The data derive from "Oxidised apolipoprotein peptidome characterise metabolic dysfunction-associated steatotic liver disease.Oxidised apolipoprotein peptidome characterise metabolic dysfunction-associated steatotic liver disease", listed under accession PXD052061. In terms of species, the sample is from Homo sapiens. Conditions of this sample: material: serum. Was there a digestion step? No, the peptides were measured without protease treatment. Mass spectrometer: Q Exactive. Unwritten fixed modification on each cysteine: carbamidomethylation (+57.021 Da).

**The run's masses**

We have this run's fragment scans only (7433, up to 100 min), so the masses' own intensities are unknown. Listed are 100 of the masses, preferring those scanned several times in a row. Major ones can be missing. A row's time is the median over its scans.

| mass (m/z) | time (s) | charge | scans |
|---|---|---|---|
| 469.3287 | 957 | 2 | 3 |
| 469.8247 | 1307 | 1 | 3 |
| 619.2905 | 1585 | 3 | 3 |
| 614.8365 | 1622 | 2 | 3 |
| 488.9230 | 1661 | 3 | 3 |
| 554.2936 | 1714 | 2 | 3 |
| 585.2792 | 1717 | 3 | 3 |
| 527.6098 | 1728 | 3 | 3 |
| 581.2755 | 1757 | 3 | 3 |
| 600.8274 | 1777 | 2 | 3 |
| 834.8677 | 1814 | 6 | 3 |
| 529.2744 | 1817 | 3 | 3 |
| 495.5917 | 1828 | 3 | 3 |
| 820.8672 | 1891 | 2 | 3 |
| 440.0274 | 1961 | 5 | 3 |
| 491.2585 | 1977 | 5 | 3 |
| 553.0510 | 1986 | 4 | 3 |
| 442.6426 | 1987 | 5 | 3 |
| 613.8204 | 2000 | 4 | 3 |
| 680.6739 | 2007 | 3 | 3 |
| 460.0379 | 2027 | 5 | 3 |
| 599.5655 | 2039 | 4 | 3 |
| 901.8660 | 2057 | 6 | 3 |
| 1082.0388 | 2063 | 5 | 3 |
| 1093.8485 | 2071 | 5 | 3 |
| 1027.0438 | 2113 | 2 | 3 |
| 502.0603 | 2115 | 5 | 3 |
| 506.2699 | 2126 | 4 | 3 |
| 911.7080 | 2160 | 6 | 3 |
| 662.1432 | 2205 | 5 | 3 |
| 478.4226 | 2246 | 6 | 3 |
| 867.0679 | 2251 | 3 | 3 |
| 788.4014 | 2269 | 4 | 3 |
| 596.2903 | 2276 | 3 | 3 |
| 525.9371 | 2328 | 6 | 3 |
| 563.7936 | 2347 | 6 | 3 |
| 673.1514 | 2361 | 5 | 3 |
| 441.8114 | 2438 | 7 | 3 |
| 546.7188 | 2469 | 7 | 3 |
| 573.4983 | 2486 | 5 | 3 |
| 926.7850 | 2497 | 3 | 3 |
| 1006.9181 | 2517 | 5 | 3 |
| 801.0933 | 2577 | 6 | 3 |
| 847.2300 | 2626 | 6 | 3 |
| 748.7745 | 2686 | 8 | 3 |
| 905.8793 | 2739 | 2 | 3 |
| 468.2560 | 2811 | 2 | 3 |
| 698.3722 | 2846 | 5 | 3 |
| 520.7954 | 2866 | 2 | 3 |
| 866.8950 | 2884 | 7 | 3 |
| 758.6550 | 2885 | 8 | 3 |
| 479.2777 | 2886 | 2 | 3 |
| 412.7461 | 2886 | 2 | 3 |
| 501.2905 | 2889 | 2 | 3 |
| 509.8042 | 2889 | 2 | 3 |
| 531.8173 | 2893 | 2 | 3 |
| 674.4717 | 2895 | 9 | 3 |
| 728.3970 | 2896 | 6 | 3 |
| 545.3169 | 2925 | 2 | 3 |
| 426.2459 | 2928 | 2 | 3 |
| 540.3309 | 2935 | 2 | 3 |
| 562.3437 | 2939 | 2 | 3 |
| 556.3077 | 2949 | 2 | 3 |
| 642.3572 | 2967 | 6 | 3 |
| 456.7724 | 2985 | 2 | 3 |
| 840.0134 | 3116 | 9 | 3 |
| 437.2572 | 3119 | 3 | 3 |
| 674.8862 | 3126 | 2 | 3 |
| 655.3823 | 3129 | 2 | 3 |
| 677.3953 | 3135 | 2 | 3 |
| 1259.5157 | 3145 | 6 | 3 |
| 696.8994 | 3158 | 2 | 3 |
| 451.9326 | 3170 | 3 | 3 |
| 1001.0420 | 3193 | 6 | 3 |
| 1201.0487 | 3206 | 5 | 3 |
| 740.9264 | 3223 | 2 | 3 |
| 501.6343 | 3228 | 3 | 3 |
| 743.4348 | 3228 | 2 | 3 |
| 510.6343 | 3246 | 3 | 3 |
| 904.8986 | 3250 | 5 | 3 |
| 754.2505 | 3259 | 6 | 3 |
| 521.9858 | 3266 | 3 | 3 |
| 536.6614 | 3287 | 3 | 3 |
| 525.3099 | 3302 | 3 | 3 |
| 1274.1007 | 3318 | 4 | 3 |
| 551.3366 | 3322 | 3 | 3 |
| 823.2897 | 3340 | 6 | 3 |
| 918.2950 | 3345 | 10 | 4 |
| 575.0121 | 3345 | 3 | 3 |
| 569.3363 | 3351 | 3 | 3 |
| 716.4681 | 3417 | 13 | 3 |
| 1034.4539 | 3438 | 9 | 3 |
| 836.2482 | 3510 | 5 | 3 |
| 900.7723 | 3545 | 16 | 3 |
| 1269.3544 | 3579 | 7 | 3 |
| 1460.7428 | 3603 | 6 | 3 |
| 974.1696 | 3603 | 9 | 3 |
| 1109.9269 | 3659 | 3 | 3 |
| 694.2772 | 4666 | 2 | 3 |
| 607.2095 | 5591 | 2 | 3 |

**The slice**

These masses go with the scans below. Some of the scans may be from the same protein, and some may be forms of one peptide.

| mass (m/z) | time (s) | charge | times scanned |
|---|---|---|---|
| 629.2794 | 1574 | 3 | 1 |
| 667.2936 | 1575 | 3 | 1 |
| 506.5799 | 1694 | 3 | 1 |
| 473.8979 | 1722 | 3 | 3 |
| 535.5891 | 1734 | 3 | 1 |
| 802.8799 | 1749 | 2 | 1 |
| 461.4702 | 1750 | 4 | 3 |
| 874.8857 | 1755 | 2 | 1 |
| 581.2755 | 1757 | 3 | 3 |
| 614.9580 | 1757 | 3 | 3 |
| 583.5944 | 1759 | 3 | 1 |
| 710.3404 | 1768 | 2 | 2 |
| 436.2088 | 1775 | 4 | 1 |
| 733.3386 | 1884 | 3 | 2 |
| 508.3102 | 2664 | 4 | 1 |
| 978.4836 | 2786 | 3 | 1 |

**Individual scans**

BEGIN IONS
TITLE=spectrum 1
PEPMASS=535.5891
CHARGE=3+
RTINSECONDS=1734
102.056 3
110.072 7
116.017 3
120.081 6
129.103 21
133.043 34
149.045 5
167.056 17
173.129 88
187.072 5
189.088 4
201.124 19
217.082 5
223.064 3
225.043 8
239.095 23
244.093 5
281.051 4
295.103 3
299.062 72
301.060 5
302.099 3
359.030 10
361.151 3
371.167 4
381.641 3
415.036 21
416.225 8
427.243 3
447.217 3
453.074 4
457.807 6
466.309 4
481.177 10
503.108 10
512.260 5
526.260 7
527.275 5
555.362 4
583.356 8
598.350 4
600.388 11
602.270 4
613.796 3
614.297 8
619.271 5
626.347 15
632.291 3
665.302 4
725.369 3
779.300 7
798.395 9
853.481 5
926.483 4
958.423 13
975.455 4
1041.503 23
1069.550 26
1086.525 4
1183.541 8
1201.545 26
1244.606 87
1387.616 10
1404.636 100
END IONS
Assignment: SLCPRLVCGDKDQG, 0.90
Source protein: Apolipoprotein C-IV (APOC4, P55056)
Annotated peaks:
ion	m/z
y12	1404.636
a2	173.129
y11	1244.606
immonium C(cam)	133.043
b2	201.124
internal PRLVC	626.347
y12-NH3	1387.616
y7	779.300
y6	619.271
internal LCPR	527.275
internal DQ	244.093
y2-NH3	187.072
y4	447.217
b3	361.151
y11-H2O^2	613.796
y3-NH3	302.099
y7-NH3^2	381.641

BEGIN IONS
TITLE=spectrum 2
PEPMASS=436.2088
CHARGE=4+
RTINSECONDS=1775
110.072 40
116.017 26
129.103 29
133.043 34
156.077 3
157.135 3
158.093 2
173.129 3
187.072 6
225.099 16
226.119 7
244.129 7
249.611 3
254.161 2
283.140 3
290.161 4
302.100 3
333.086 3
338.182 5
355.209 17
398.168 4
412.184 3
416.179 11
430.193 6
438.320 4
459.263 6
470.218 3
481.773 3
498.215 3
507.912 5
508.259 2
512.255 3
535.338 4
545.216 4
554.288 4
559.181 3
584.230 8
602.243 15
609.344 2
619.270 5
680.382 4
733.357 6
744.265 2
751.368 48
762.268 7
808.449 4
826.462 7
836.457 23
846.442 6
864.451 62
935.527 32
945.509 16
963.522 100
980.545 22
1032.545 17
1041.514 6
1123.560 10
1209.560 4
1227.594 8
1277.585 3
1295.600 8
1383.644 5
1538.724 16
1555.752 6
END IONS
Relative to scan 1, this peptide measures about 137.06 Da heavier. The peaks in common include scan 1's y6. Shifted by that mass: that scan's b2 to 338.182 (b3 here), b3 to 498.215 (b4 here).
Assignment: HSLCPRLVCGDKDQG, 0.99
Source protein: Apolipoprotein C-IV (APOC4, P55056)
Annotated peaks:
ion	m/z
b8	963.522
b7	864.451
b6	751.368
immonium H	110.072
immonium C(cam)	133.043
a8	935.527
a7	836.457
b2	225.099
b13	1538.724
b8-H2O	945.509
y6-NH3	602.243
internal GDKD	416.179
b9	1123.560
b11	1295.600
y7-NH3	762.268
internal DK	244.129
y4-NH3	430.193
y2-NH3	187.072
b7-H2O	846.442
b6-H2O	733.357
b3	338.182
y6	619.270
y5-NH3	545.216
b11-H2O	1277.585
y3-NH3	302.100
internal CGD	333.086
a4	470.218
b4^2	249.611
b4	498.215
internal PR	254.161

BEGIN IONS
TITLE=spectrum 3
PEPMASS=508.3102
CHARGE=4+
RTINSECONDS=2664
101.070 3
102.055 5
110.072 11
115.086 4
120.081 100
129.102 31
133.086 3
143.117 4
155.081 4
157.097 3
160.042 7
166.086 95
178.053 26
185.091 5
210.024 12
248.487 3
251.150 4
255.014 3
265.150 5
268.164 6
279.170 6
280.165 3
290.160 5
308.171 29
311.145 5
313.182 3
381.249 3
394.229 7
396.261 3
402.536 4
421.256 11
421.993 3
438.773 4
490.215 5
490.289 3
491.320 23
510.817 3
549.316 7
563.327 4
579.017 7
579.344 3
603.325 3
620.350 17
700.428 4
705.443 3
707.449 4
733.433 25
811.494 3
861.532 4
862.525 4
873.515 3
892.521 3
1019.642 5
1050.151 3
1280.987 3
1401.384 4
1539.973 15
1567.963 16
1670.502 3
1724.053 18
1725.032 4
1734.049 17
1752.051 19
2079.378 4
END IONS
Assignment: GLHLQALKPTKPGLLPSLF, 0.99
Source protein: Protein Z-dependent protease inhibitor (SERPINA10, Q9UK55)
Annotated peaks:
ion	m/z
immonium F	120.081
y1	166.086
b3	308.171
b7	733.433
b17	1752.051
a17	1724.053
b6	620.350
b17-H2O	1734.049
b15	1567.963
a15	1539.973
b4	421.256
immonium H	110.072
b5	549.316
internal PGL	268.164
y2	279.170
internal PS	185.091
b3-H2O	290.160
a2	143.117
internal LH	251.150
internal PG	155.081
b8	861.532
internal PS-CO	157.097
b6-NH3	603.325
a7	705.443
internal PGLL	381.249
internal KPGL	396.261
immonium Q	101.070

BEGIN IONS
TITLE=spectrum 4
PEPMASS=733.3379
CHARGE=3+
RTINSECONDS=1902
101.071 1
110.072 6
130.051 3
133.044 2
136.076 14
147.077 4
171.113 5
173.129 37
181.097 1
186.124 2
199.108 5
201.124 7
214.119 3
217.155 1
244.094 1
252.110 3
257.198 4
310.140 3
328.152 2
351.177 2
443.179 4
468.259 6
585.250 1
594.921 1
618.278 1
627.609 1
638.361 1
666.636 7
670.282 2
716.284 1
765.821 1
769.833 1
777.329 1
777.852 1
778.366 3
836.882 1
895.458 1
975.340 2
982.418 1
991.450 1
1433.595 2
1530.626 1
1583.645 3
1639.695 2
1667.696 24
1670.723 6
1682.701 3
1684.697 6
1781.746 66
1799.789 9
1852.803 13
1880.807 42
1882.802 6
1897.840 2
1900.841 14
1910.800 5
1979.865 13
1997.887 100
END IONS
Assignment: SLPTEDCENEKEQAVHNVV, 0.99
Source protein: Apolipoprotein F (APOF, Q13790)
Annotated peaks:
ion	m/z
y17	1997.887
y15-H2O	1781.746
a2	173.129
y16	1900.841
y17-H2O	1979.865
y15	1799.789
b2	201.124
y17^3	666.636
y4	468.259
immonium H	110.072
y14	1670.723
y16-H2O	1882.802
internal PT	199.108
internal AV	171.113
internal PTED	443.179
y13^2	778.366
internal PTE-H2O	310.140
internal HN	252.110
internal NV	214.119
internal NV-CO	186.124
internal VHN	351.177
immonium C(cam)	133.044
internal PTE	328.152
internal EN	244.094
internal PT-H2O	181.097
b17^2	991.450
b17-H2O^2	982.418
immonium Q	101.071
y2	217.155
y6	638.361
y8	895.458

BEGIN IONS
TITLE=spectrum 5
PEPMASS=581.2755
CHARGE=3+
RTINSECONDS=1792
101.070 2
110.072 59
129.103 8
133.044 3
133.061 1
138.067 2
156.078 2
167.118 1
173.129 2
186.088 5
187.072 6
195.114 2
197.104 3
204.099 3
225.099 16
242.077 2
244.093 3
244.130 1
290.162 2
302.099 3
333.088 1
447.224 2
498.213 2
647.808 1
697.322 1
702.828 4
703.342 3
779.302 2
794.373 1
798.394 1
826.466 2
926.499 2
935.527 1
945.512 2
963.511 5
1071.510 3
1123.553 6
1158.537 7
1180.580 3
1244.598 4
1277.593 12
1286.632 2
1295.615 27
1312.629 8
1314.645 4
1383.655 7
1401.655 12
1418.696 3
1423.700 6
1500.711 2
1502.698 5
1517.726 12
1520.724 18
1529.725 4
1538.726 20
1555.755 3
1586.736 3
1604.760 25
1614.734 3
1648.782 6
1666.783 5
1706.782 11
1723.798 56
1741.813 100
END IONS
The same neutral mass as scan 2, in a different charge state and at about the same time. Shared peaks include that scan's b2, b4, b9, b11 and b13.
Assignment: HSLCPRLVCGDKDQG, 0.99
Source protein: Apolipoprotein C-IV (APOC4, P55056)
Annotated peaks:
ion	m/z
parent	1741.813
immonium H	110.072
b11	1295.615
y14	1604.760
b13	1538.726
b13-H2O	1520.724
b2	225.099
b11-H2O	1277.593
y13	1517.726
y2-NH3	187.072
b12	1423.700
b14-H2O	1648.782
b9	1123.553
b14	1666.783
y2-H2O	186.088
y11	1244.598
y12^2	702.828
immonium C(cam)	133.044
y2	204.099
b12-H2O^2	703.342
y14-H2O	1586.736
internal DQ	244.093
b10	1180.580
y3-NH3	302.099
a2	197.104
b4	498.213
y13-NH3	1500.711
y7	779.302
y4	447.224
immonium Q	101.070
b8-H2O	945.512
internal CGD	333.088
y14-NH3^2	794.373
internal DK	244.130

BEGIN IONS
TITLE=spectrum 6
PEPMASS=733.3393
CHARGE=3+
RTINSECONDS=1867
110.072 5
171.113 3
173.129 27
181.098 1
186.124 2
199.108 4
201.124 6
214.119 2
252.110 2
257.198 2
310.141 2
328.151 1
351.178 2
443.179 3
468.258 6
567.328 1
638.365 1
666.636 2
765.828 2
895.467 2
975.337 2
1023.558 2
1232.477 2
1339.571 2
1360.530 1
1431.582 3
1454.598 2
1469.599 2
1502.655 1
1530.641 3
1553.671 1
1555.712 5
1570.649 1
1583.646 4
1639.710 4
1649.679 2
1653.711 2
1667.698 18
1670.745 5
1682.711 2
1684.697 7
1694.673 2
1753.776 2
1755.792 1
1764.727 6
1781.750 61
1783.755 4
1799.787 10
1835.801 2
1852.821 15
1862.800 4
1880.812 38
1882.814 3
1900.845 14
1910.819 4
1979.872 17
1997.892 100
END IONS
Same precursor as scan 4. Recurring here: that scan's y4, y6, y8, y14, y15, y16, y17 and y17^3.
Assignment: SLPTEDCENEKEQAVHNVV, 0.99
Source protein: Apolipoprotein F (APOF, Q13790)
Annotated peaks:
ion	m/z
y17	1997.892
a2	173.129
y17-H2O	1979.872
y16	1900.845
y15	1799.787
b2	201.124
y4	468.258
y13	1555.712
y14	1670.745
immonium H	110.072
internal PT	199.108
internal AV	171.113
internal PTED	443.179
y16-H2O	1882.814
internal HN	252.110
internal NV	214.119
y9	1023.558
y8	895.467
internal VHN	351.178
internal NV-CO	186.124
y17^3	666.636
internal PTE-H2O	310.141
y14-NH3	1653.711
internal PTE	328.151
internal PT-H2O	181.098
y6	638.365
y5	567.328

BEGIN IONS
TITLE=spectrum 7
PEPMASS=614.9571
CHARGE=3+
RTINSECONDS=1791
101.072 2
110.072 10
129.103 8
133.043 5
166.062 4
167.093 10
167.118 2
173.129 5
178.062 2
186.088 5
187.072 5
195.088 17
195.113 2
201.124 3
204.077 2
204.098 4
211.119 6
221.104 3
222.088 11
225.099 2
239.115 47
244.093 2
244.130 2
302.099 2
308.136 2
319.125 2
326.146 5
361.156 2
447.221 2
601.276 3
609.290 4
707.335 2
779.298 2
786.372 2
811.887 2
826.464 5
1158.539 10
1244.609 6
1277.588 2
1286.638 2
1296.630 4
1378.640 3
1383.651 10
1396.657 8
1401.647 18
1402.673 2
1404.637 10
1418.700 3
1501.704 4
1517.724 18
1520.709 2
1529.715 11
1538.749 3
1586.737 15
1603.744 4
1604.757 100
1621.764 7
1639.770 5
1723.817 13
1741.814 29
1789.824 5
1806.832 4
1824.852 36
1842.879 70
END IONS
Relative to scan 2, the neutral mass is about 101.04 Da heavier. Shifted by that mass: that scan's b2 to 326.146 (b3 here), b11 to 1396.657 (b12 here), b13 to 1639.770 (b14 here).
Assignment: THSLCPRLVCGDKDQG, 0.99
Source protein: Apolipoprotein C-IV (APOC4, P55056)
Annotated peaks:
ion	m/z
y14	1604.757
b2	239.115
y15	1741.814
y13	1517.724
y14-H2O	1586.737
y15-H2O	1723.817
y12	1404.637
immonium H	110.072
b12	1396.657
b14-H2O	1621.764
a2	211.119
y11	1244.609
b14	1639.770
y2-H2O	186.088
y2-NH3	187.072
immonium C(cam)	133.043
b3	326.146
internal SL-CO	173.129
y2	204.098
internal SL	201.124
b12-H2O	1378.640
b2-H2O	221.104
y3-NH3	302.099
y4	447.221
internal DQ	244.093
b3-H2O	308.136
internal SLC	361.156
internal HS	225.099
y3	319.125
immonium Q	101.072
internal DK	244.130
y7	779.298

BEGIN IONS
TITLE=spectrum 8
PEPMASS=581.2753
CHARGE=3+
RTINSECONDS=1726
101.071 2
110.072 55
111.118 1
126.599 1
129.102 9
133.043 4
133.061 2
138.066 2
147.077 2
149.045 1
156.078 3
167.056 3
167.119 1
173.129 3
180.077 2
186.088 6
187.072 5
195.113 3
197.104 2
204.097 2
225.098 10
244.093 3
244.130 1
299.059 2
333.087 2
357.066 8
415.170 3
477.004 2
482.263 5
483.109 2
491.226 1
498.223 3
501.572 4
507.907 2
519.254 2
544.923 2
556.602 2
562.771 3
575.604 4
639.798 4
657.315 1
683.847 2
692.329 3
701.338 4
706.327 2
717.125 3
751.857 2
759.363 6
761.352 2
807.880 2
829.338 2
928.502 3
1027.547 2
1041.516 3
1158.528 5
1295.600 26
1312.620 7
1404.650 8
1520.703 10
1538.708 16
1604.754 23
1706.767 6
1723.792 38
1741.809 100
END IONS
The same precursor as scan 5. Shared peaks include that scan's b2, b11, b13, y2 and y14.
Assignment: HSLCPRLVCGDKDQG, 0.99
Source protein: Apolipoprotein C-IV (APOC4, P55056)
Annotated peaks:
ion	m/z
parent	1741.809
immonium H	110.072
b11	1295.600
y14	1604.754
b13	1538.708
b2	225.098
b13-H2O	1520.703
y13^2	759.363
y2-H2O	186.088
y2-NH3	187.072
b8^2	482.263
parent-NH3^3	575.604
immonium C(cam)	133.043
y2	204.097
immonium Q	101.071
b13-NH3^2	761.352
a2	197.104
internal CGD	333.087

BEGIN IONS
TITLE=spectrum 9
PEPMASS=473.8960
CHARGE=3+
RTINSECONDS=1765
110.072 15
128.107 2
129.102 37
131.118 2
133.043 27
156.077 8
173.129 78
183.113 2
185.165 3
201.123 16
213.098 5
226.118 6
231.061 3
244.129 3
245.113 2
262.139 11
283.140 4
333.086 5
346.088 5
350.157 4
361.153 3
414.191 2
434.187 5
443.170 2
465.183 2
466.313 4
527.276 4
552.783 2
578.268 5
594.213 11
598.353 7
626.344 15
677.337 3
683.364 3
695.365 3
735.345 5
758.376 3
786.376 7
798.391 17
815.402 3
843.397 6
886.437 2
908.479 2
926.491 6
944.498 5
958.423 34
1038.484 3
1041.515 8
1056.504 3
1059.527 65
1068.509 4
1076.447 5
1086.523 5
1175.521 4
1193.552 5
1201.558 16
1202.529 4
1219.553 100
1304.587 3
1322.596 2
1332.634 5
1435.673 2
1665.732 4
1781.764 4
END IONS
Compared with scan 1, the neutral mass is about 185.08 Da lighter. The peaks in common include that scan's b2 and b3. Shifted by that mass: that scan's y4 to 262.139 (y2 here), y6 to 434.187 (y4 here), y7 to 594.213 (y5 here), y11 to 1059.527 (y9 here), y12 to 1219.553 (y10 here).
Assignment: SLCPRLVCGDKD, 0.98
Source protein: Apolipoprotein C-IV (APOC4, P55056)
Annotated peaks:
ion	m/z
y10	1219.553
a2	173.129
y9	1059.527
immonium C(cam)	133.043
b2	201.123
internal PRLVC	626.344
y2	262.139
y5	594.213
y9-H2O	1041.515
y4	434.187
y11	1332.634
internal CGD	333.086
internal LCPR	527.276
internal PRLV	466.313
y10-NH3	1202.529
y2-H2O	244.129
b3	361.153
internal PRLVCG	683.364
internal CPR	414.191
b2-H2O	183.113
y2-NH3	245.113
Probable second peptide in the scan: LDDDLEHQGGHVLDHGH (4+), giving y1 156.077, y2 213.098, y3 350.157, y4 465.183, y5 578.268, y6 677.337, y11 1193.552, y12 1322.596, y13 1435.673, y15 1665.732

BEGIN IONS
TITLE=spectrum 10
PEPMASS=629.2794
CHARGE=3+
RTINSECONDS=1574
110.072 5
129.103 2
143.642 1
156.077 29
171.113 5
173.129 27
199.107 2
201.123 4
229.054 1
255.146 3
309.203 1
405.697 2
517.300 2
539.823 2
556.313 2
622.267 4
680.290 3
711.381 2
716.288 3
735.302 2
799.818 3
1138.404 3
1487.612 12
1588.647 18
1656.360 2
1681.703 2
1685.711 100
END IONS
Against scan 4, the neutral mass is about 312.18 Da lighter. Recurring here: scan 4's b2. Moved by the same mass, divided by the ion's charge: that scan's y13^2 to 622.267 (y10^2 here), y15 to 1487.612 (y12 here), y16 to 1588.647 (y13 here), y17 to 1685.711 (y14 here).
Assignment: SLPTEDCENEKEQAVH, 0.90
Source protein: Apolipoprotein F (APOF, Q13790)
Annotated peaks:
ion	m/z
y14	1685.711
y1	156.077
a2	173.129
y13	1588.647
y12	1487.612
immonium H	110.072
internal AV	171.113
b2	201.123
y10^2	622.267
y2	255.146
y6	711.381
internal PT	199.107
y12-H2O^2	735.302

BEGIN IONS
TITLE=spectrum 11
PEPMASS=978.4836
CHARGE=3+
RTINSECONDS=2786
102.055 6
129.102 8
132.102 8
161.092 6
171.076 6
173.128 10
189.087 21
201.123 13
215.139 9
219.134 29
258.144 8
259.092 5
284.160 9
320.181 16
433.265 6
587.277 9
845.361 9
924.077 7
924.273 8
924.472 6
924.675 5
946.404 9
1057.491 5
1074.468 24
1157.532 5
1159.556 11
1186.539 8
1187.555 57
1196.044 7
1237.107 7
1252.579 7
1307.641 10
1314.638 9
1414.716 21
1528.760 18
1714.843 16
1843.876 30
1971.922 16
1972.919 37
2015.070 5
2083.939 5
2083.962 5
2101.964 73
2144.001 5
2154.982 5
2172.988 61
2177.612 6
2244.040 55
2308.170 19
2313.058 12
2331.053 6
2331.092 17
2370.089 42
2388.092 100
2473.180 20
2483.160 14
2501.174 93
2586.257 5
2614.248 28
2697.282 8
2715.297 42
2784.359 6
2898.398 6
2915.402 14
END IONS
Assignment: AFTLRTQYM[+15.9949]KYLYPYECEKRGLS, 0.40; alternatively CRRCRRGCRAWRACPGPLSSLTLS, 0.20; alternatively anything else, 0.40
The fragments do not clearly separate these candidates.
Source protein: AT-rich interactive domain-containing protein 3A (ARID3A, Q99856), if the peptide is right
Annotated peaks (best match):
ion	m/z
y19	2501.174
b18^2	1187.555
y17	2244.040
b21	2715.297
y2	219.134
y20	2614.248
b22^2	1414.716
y19-H2O	2483.160
y2-H2O	201.123
y20^2	1307.641
b21-H2O	2697.282
y3-H2O	258.144
immonium E	102.055

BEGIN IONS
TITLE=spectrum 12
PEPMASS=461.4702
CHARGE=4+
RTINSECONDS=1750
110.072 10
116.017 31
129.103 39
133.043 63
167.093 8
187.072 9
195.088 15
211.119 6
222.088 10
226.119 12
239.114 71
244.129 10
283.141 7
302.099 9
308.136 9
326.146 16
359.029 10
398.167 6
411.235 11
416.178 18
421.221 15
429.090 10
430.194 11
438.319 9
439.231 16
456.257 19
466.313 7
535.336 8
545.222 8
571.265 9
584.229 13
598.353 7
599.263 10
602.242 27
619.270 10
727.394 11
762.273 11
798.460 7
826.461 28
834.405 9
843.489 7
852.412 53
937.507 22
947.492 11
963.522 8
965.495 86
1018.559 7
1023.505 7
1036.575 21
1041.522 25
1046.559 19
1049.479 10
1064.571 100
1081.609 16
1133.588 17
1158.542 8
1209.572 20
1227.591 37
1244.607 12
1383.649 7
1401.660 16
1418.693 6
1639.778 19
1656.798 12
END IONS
The same neutral mass as scan 7, at another charge. Shared peaks include scan 7's b2, b3, b14 and y11.
Assignment: THSLCPRLVCGDKDQG, 0.99
Source protein: Apolipoprotein C-IV (APOC4, P55056)
Annotated peaks:
ion	m/z
b9	1064.571
b8	965.495
b2	239.114
immonium C(cam)	133.043
b7	852.412
y11-NH3	1227.591
y6-NH3	602.242
a8	937.507
a9	1036.575
b14	1639.778
b9-H2O	1046.559
internal GDKD	416.178
b3	326.146
b4	439.231
b4-H2O	421.221
y11	1244.607
y4-NH3	430.194
y7-NH3	762.273
b8-H2O	947.492
a4	411.235
immonium H	110.072
internal DK	244.129
y6	619.270
b5	599.263
b3-H2O	308.136
b7-H2O	834.405
y2-NH3	187.072
a5	571.265
y3-NH3	302.099
y5-NH3	545.222
internal PRLV	466.313
a2	211.119

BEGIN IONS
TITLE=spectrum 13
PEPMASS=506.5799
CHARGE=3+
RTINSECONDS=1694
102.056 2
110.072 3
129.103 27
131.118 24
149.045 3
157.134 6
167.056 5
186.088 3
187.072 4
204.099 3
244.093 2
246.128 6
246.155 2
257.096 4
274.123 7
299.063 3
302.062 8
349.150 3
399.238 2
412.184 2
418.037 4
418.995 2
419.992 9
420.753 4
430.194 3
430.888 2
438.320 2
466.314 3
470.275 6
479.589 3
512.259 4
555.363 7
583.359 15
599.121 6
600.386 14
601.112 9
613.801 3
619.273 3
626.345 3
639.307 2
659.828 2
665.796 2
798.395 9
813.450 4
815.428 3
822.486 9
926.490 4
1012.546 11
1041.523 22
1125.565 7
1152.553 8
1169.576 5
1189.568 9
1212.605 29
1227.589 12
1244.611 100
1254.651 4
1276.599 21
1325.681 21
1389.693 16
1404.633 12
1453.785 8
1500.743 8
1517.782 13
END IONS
Compared with scan 1, the neutral mass is about 87.03 Da lighter. Shared peaks include that scan's y6, y11 and y12. Shifted by that mass: that scan's b3 to 274.123 (b2 here).
Assignment: LCPRLVCGDKDQG, 0.90
Source protein: Apolipoprotein C-IV (APOC4, P55056)
Annotated peaks:
ion	m/z
y11	1244.611
y11-NH3	1227.589
y12	1404.633
b2	274.123
a2	246.128
y2-NH3	187.072
y6	619.273
internal PRLVC	626.345
y4-NH3	430.194
y2	204.099
internal PRLV	466.314
y11-H2O^2	613.801
y2-H2O	186.088

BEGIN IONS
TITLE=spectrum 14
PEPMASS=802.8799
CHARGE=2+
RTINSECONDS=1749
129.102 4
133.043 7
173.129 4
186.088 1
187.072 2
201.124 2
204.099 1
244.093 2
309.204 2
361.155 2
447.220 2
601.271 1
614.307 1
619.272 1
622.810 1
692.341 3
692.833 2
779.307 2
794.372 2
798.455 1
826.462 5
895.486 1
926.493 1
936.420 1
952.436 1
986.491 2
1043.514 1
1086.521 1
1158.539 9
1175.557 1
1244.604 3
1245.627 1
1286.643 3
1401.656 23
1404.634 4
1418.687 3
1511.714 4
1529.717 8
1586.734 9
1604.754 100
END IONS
Same neutral mass as scan 1, in a different charge state and at about the same time. The peaks in common include scan 1's b2, b3, y4, y6, y7, y11 and y12.
Assignment: SLCPRLVCGDKDQG, 0.99
Source protein: Apolipoprotein C-IV (APOC4, P55056)
Annotated peaks:
ion	m/z
parent	1604.754
b12	1401.656
b10	1158.539
b13	1529.717
immonium C(cam)	133.043
b7	826.462
a2	173.129
y12	1404.634
b13-H2O	1511.714
b11	1286.643
b12-H2O^2	692.341
y11	1244.604
b8	986.491
y4	447.220
b12-NH3^2	692.833
b2	201.124
b3	361.155
parent-NH3^2	794.372
y7	779.307
y2-NH3	187.072
y2-H2O	186.088
b5	614.307
y11^2	622.810
y2	204.099
y6	619.272
b9	1043.514

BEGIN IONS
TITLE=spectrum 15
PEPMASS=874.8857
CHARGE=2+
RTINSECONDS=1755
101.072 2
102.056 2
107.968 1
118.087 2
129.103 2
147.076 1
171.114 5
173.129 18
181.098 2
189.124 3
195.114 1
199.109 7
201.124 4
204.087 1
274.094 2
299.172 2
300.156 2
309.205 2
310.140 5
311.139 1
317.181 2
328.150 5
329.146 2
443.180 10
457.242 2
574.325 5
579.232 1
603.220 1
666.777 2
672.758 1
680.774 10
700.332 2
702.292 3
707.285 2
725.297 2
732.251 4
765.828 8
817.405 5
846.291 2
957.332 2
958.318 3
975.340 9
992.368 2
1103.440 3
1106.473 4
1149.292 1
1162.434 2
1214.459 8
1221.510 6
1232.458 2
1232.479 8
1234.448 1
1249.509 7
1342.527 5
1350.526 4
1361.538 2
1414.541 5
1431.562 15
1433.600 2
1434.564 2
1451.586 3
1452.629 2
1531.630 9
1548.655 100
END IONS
Against scan 10, this peptide measures about 137.06 Da lighter. Recurring here: that scan's b2. Shifted by that mass: that scan's y2 to 118.087 (y1 here), y6 to 574.325 (y5 here), y12 to 1350.526 (y11 here), y13 to 1451.586 (y12 here), y14 to 1548.655 (y13 here).
Assignment: SLPTEDCENEKEQAV, 0.99
Source protein: Apolipoprotein F (APOF, Q13790)
Annotated peaks:
ion	m/z
y13	1548.655
a2	173.129
internal PTED	443.180
y13-NH3	1531.630
y13-H2O^2	765.828
internal PT	199.109
y10	1221.510
internal PTE-H2O	310.140
internal PTE	328.150
y2-H2O	171.114
y7	817.405
y5	574.325
y9	1106.473
b2	201.124
y11	1350.526
internal PTEDCE	732.251
y2	189.124
y12	1451.586
y1	118.087
internal KEQA	457.242
y3-NH3	300.156
y11-H2O^2	666.777
y3	317.181
y12-H2O	1433.600
y3-H2O	299.172
internal PT-H2O	181.098
immonium Q	101.072
internal EQA	329.146
immonium E	102.056
y12-NH3	1434.564
internal EQA-H2O	311.139

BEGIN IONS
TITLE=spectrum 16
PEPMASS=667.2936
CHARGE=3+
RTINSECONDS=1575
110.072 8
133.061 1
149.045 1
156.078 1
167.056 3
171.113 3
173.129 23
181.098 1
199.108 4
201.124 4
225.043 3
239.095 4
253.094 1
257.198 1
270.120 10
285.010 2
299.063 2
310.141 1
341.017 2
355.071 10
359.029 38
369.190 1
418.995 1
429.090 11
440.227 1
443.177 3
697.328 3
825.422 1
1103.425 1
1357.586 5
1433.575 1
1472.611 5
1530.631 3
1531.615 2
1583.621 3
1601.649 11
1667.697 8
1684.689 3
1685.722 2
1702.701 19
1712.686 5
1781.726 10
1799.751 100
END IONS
Relative to scan 10, this peptide measures about 114.04 Da heavier. The peaks in common include that scan's b2. Moved by the same mass: scan 10's y1 to 270.120 (y2 here), y2 to 369.190 (y3 here), y6 to 825.422 (y7 here), y12 to 1601.649 (y13 here), y13 to 1702.701 (y14 here).
Assignment: SLPTEDCENEKEQAVHN, 0.99
Source protein: Apolipoprotein F (APOF, Q13790)
Annotated peaks:
ion	m/z
y15	1799.751
a2	173.129
y14	1702.701
y13	1601.649
y2	270.120
immonium H	110.072
y12	1472.611
y11	1357.586
b2	201.124
internal PT	199.108
internal AV	171.113
y14-H2O	1684.689
internal PTED	443.177
y6	697.328
y3	369.190
y4	440.227
y1	133.061
y2-NH3	253.094
y7	825.422
internal PT-H2O	181.098

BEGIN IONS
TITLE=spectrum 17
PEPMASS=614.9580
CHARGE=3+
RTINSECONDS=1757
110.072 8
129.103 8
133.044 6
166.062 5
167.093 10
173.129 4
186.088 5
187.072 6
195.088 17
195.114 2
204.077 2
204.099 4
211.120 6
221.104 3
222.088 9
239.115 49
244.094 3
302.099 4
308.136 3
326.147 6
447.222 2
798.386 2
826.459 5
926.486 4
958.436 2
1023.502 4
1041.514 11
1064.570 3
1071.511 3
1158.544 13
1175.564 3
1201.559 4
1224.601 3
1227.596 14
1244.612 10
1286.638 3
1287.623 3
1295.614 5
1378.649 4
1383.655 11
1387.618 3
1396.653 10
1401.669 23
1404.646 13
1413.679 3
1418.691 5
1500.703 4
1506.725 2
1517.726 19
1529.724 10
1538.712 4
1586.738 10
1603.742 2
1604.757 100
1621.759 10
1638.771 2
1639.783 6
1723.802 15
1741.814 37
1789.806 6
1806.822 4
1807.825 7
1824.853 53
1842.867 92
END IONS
The same neutral mass as scan 12, at another charge and at about the same time. Recurring here: that scan's b2, b3, b9, b14 and y11.
Assignment: THSLCPRLVCGDKDQG, 0.99
Source protein: Apolipoprotein C-IV (APOC4, P55056)
Annotated peaks:
ion	m/z
y14	1604.757
parent	1842.867
b2	239.115
y15	1741.814
y13	1517.726
y15-H2O	1723.802
y12	1404.646
y11	1244.612
b14-H2O	1621.759
y14-H2O	1586.738
b12	1396.653
immonium H	110.072
y2-NH3	187.072
b3	326.147
b14	1639.783
a2	211.120
immonium C(cam)	133.044
y2-H2O	186.088
y2	204.099
b12-H2O	1378.649
y3-NH3	302.099
y13-NH3	1500.703
b2-H2O	221.104
b10	1224.601
b3-H2O	308.136
internal DQ	244.094
b9	1064.570
y12-NH3	1387.618
b13-H2O	1506.725
y4	447.222

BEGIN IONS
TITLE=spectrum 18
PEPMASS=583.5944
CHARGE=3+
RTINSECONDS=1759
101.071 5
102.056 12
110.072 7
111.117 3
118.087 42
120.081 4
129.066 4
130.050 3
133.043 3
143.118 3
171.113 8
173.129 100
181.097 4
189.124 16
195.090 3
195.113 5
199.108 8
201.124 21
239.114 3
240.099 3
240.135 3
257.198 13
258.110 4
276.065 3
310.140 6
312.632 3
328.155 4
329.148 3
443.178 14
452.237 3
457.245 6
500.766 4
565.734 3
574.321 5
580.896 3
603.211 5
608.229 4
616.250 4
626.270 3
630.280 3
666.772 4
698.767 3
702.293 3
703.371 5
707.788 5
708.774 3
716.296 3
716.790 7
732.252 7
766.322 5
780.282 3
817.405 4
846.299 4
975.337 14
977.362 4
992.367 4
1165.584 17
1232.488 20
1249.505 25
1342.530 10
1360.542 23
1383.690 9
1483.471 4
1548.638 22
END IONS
Same neutral mass as scan 15, at another charge and at about the same time. The peaks in common include that scan's b2, y1, y2, y5, y7 and y13.
Assignment: SLPTEDCENEKEQAV, 0.99
Source protein: Apolipoprotein F (APOF, Q13790)
Annotated peaks:
ion	m/z
a2	173.129
y1	118.087
y13	1548.638
b2	201.124
y2	189.124
internal PTED	443.178
immonium E	102.056
y2-H2O	171.113
internal PT	199.108
b12^2	716.790
internal PTEDCE	732.252
internal KEQA	457.245
y6	703.371
internal PTEDC	603.211
b12-H2O^2	707.788
y13-NH3^2	766.322
y5	574.321
immonium Q	101.071
internal PT-H2O	181.097
y11-H2O^2	666.772
internal EQ	258.110
y7	817.405
internal EQA	329.148
internal DC	276.065
internal EQ-H2O	240.099
immonium C(cam)	133.043

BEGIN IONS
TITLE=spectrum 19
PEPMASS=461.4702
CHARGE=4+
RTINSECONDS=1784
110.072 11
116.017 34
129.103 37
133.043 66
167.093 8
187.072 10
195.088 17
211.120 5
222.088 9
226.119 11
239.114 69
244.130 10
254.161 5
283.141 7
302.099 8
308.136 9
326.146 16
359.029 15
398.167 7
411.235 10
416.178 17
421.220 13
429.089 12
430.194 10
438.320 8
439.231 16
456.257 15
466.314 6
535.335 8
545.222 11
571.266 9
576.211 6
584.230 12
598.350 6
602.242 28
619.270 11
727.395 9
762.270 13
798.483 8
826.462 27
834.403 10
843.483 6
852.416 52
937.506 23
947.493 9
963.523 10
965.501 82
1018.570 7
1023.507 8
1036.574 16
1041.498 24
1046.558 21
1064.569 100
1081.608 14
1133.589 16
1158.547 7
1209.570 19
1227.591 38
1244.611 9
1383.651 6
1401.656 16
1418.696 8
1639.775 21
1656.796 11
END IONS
Same precursor as scan 12. The peaks in common include that scan's b3, b4, b7, b8, b9, b14, y6 and y11.
Assignment: THSLCPRLVCGDKDQG, 0.99
Source protein: Apolipoprotein C-IV (APOC4, P55056)
Annotated peaks:
ion	m/z
b9	1064.569
b8	965.501
b2	239.114
immonium C(cam)	133.043
b7	852.416
y11-NH3	1227.591
y6-NH3	602.242
a8	937.506
b9-H2O	1046.558
b14	1639.775
internal GDKD	416.178
b3	326.146
a9	1036.574
b4	439.231
b4-H2O	421.220
y7-NH3	762.270
y5-NH3	545.222
y6	619.270
immonium H	110.072
y4-NH3	430.194
a4	411.235
y2-NH3	187.072
b7-H2O	834.403
internal DK	244.130
y11	1244.611
b8-H2O	947.493
b3-H2O	308.136
y3-NH3	302.099
internal PRLV	466.314
a2	211.120
internal PR	254.161

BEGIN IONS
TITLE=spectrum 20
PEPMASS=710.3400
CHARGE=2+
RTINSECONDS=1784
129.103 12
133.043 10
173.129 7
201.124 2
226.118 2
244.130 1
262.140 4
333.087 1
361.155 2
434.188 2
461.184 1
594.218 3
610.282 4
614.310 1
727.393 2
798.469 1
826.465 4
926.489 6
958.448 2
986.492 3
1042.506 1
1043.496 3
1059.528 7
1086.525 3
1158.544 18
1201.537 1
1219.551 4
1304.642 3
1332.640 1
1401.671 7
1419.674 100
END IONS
The same neutral mass as scan 9, at another charge and at about the same time. Recurring here: scan 9's b2, b3, y2, y4, y5, y9, y10 and y11.
Assignment: SLCPRLVCGDKD, 0.99
Source protein: Apolipoprotein C-IV (APOC4, P55056)
Annotated peaks:
ion	m/z
parent	1419.674
b10	1158.544
immonium C(cam)	133.043
a2	173.129
y9	1059.528
b7	826.465
y10^2	610.282
y2	262.140
y10	1219.551
b8	986.492
y5	594.218
b2	201.124
b3	361.155
y4	434.188
b6	727.393
y11	1332.640
y2-H2O	244.130
internal CGD	333.087
y10-H2O	1201.537
internal CGDK	461.184
a7	798.469
y9-NH3	1042.506
b5	614.310

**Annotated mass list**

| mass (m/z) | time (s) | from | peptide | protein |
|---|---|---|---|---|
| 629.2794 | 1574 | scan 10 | SLPTEDCENEKEQAVH | APOF |
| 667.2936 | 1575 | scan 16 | SLPTEDCENEKEQAVHN | APOF |
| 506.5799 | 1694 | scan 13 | LCPRLVCGDKDQG | APOC4 |
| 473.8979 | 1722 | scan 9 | SLCPRLVCGDKD | APOC4 |
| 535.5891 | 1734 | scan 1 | SLCPRLVCGDKDQG | APOC4 |
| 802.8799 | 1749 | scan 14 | SLCPRLVCGDKDQG | APOC4 |
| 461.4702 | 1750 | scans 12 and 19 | THSLCPRLVCGDKDQG | APOC4 |
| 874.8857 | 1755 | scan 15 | SLPTEDCENEKEQAV | APOF |
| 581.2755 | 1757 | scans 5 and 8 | HSLCPRLVCGDKDQG | APOC4 |
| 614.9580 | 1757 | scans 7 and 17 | THSLCPRLVCGDKDQG | APOC4 |
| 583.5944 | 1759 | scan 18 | SLPTEDCENEKEQAV | APOF |
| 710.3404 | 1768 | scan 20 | SLCPRLVCGDKD | APOC4 |
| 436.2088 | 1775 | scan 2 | HSLCPRLVCGDKDQG | APOC4 |
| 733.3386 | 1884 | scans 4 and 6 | SLPTEDCENEKEQAVHNVV | APOF |
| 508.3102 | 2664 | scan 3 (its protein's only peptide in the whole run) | GLHLQALKPTKPGLLPSLF | SERPINA10 (rests on one peptide) |
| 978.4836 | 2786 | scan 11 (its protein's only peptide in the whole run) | AFTLRTQYM[+15.9949]KYLYPYECEKRGLS (only a guess) | ARID3A, if the peptide is right (rests on one peptide) |

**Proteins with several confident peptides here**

- Scans 1, 2, 5, 7, 8, 9, 12, 13, 14, 17, 19 and 20: 5 peptides of Apolipoprotein C-IV (APOC4, P55056). These scans cover residues 112-127 of its 127 residues.
- Scans 4, 6, 10, 15, 16 and 18: 4 peptides of Apolipoprotein F (APOF, Q13790). These scans cover residues 165-183 of its 326 residues.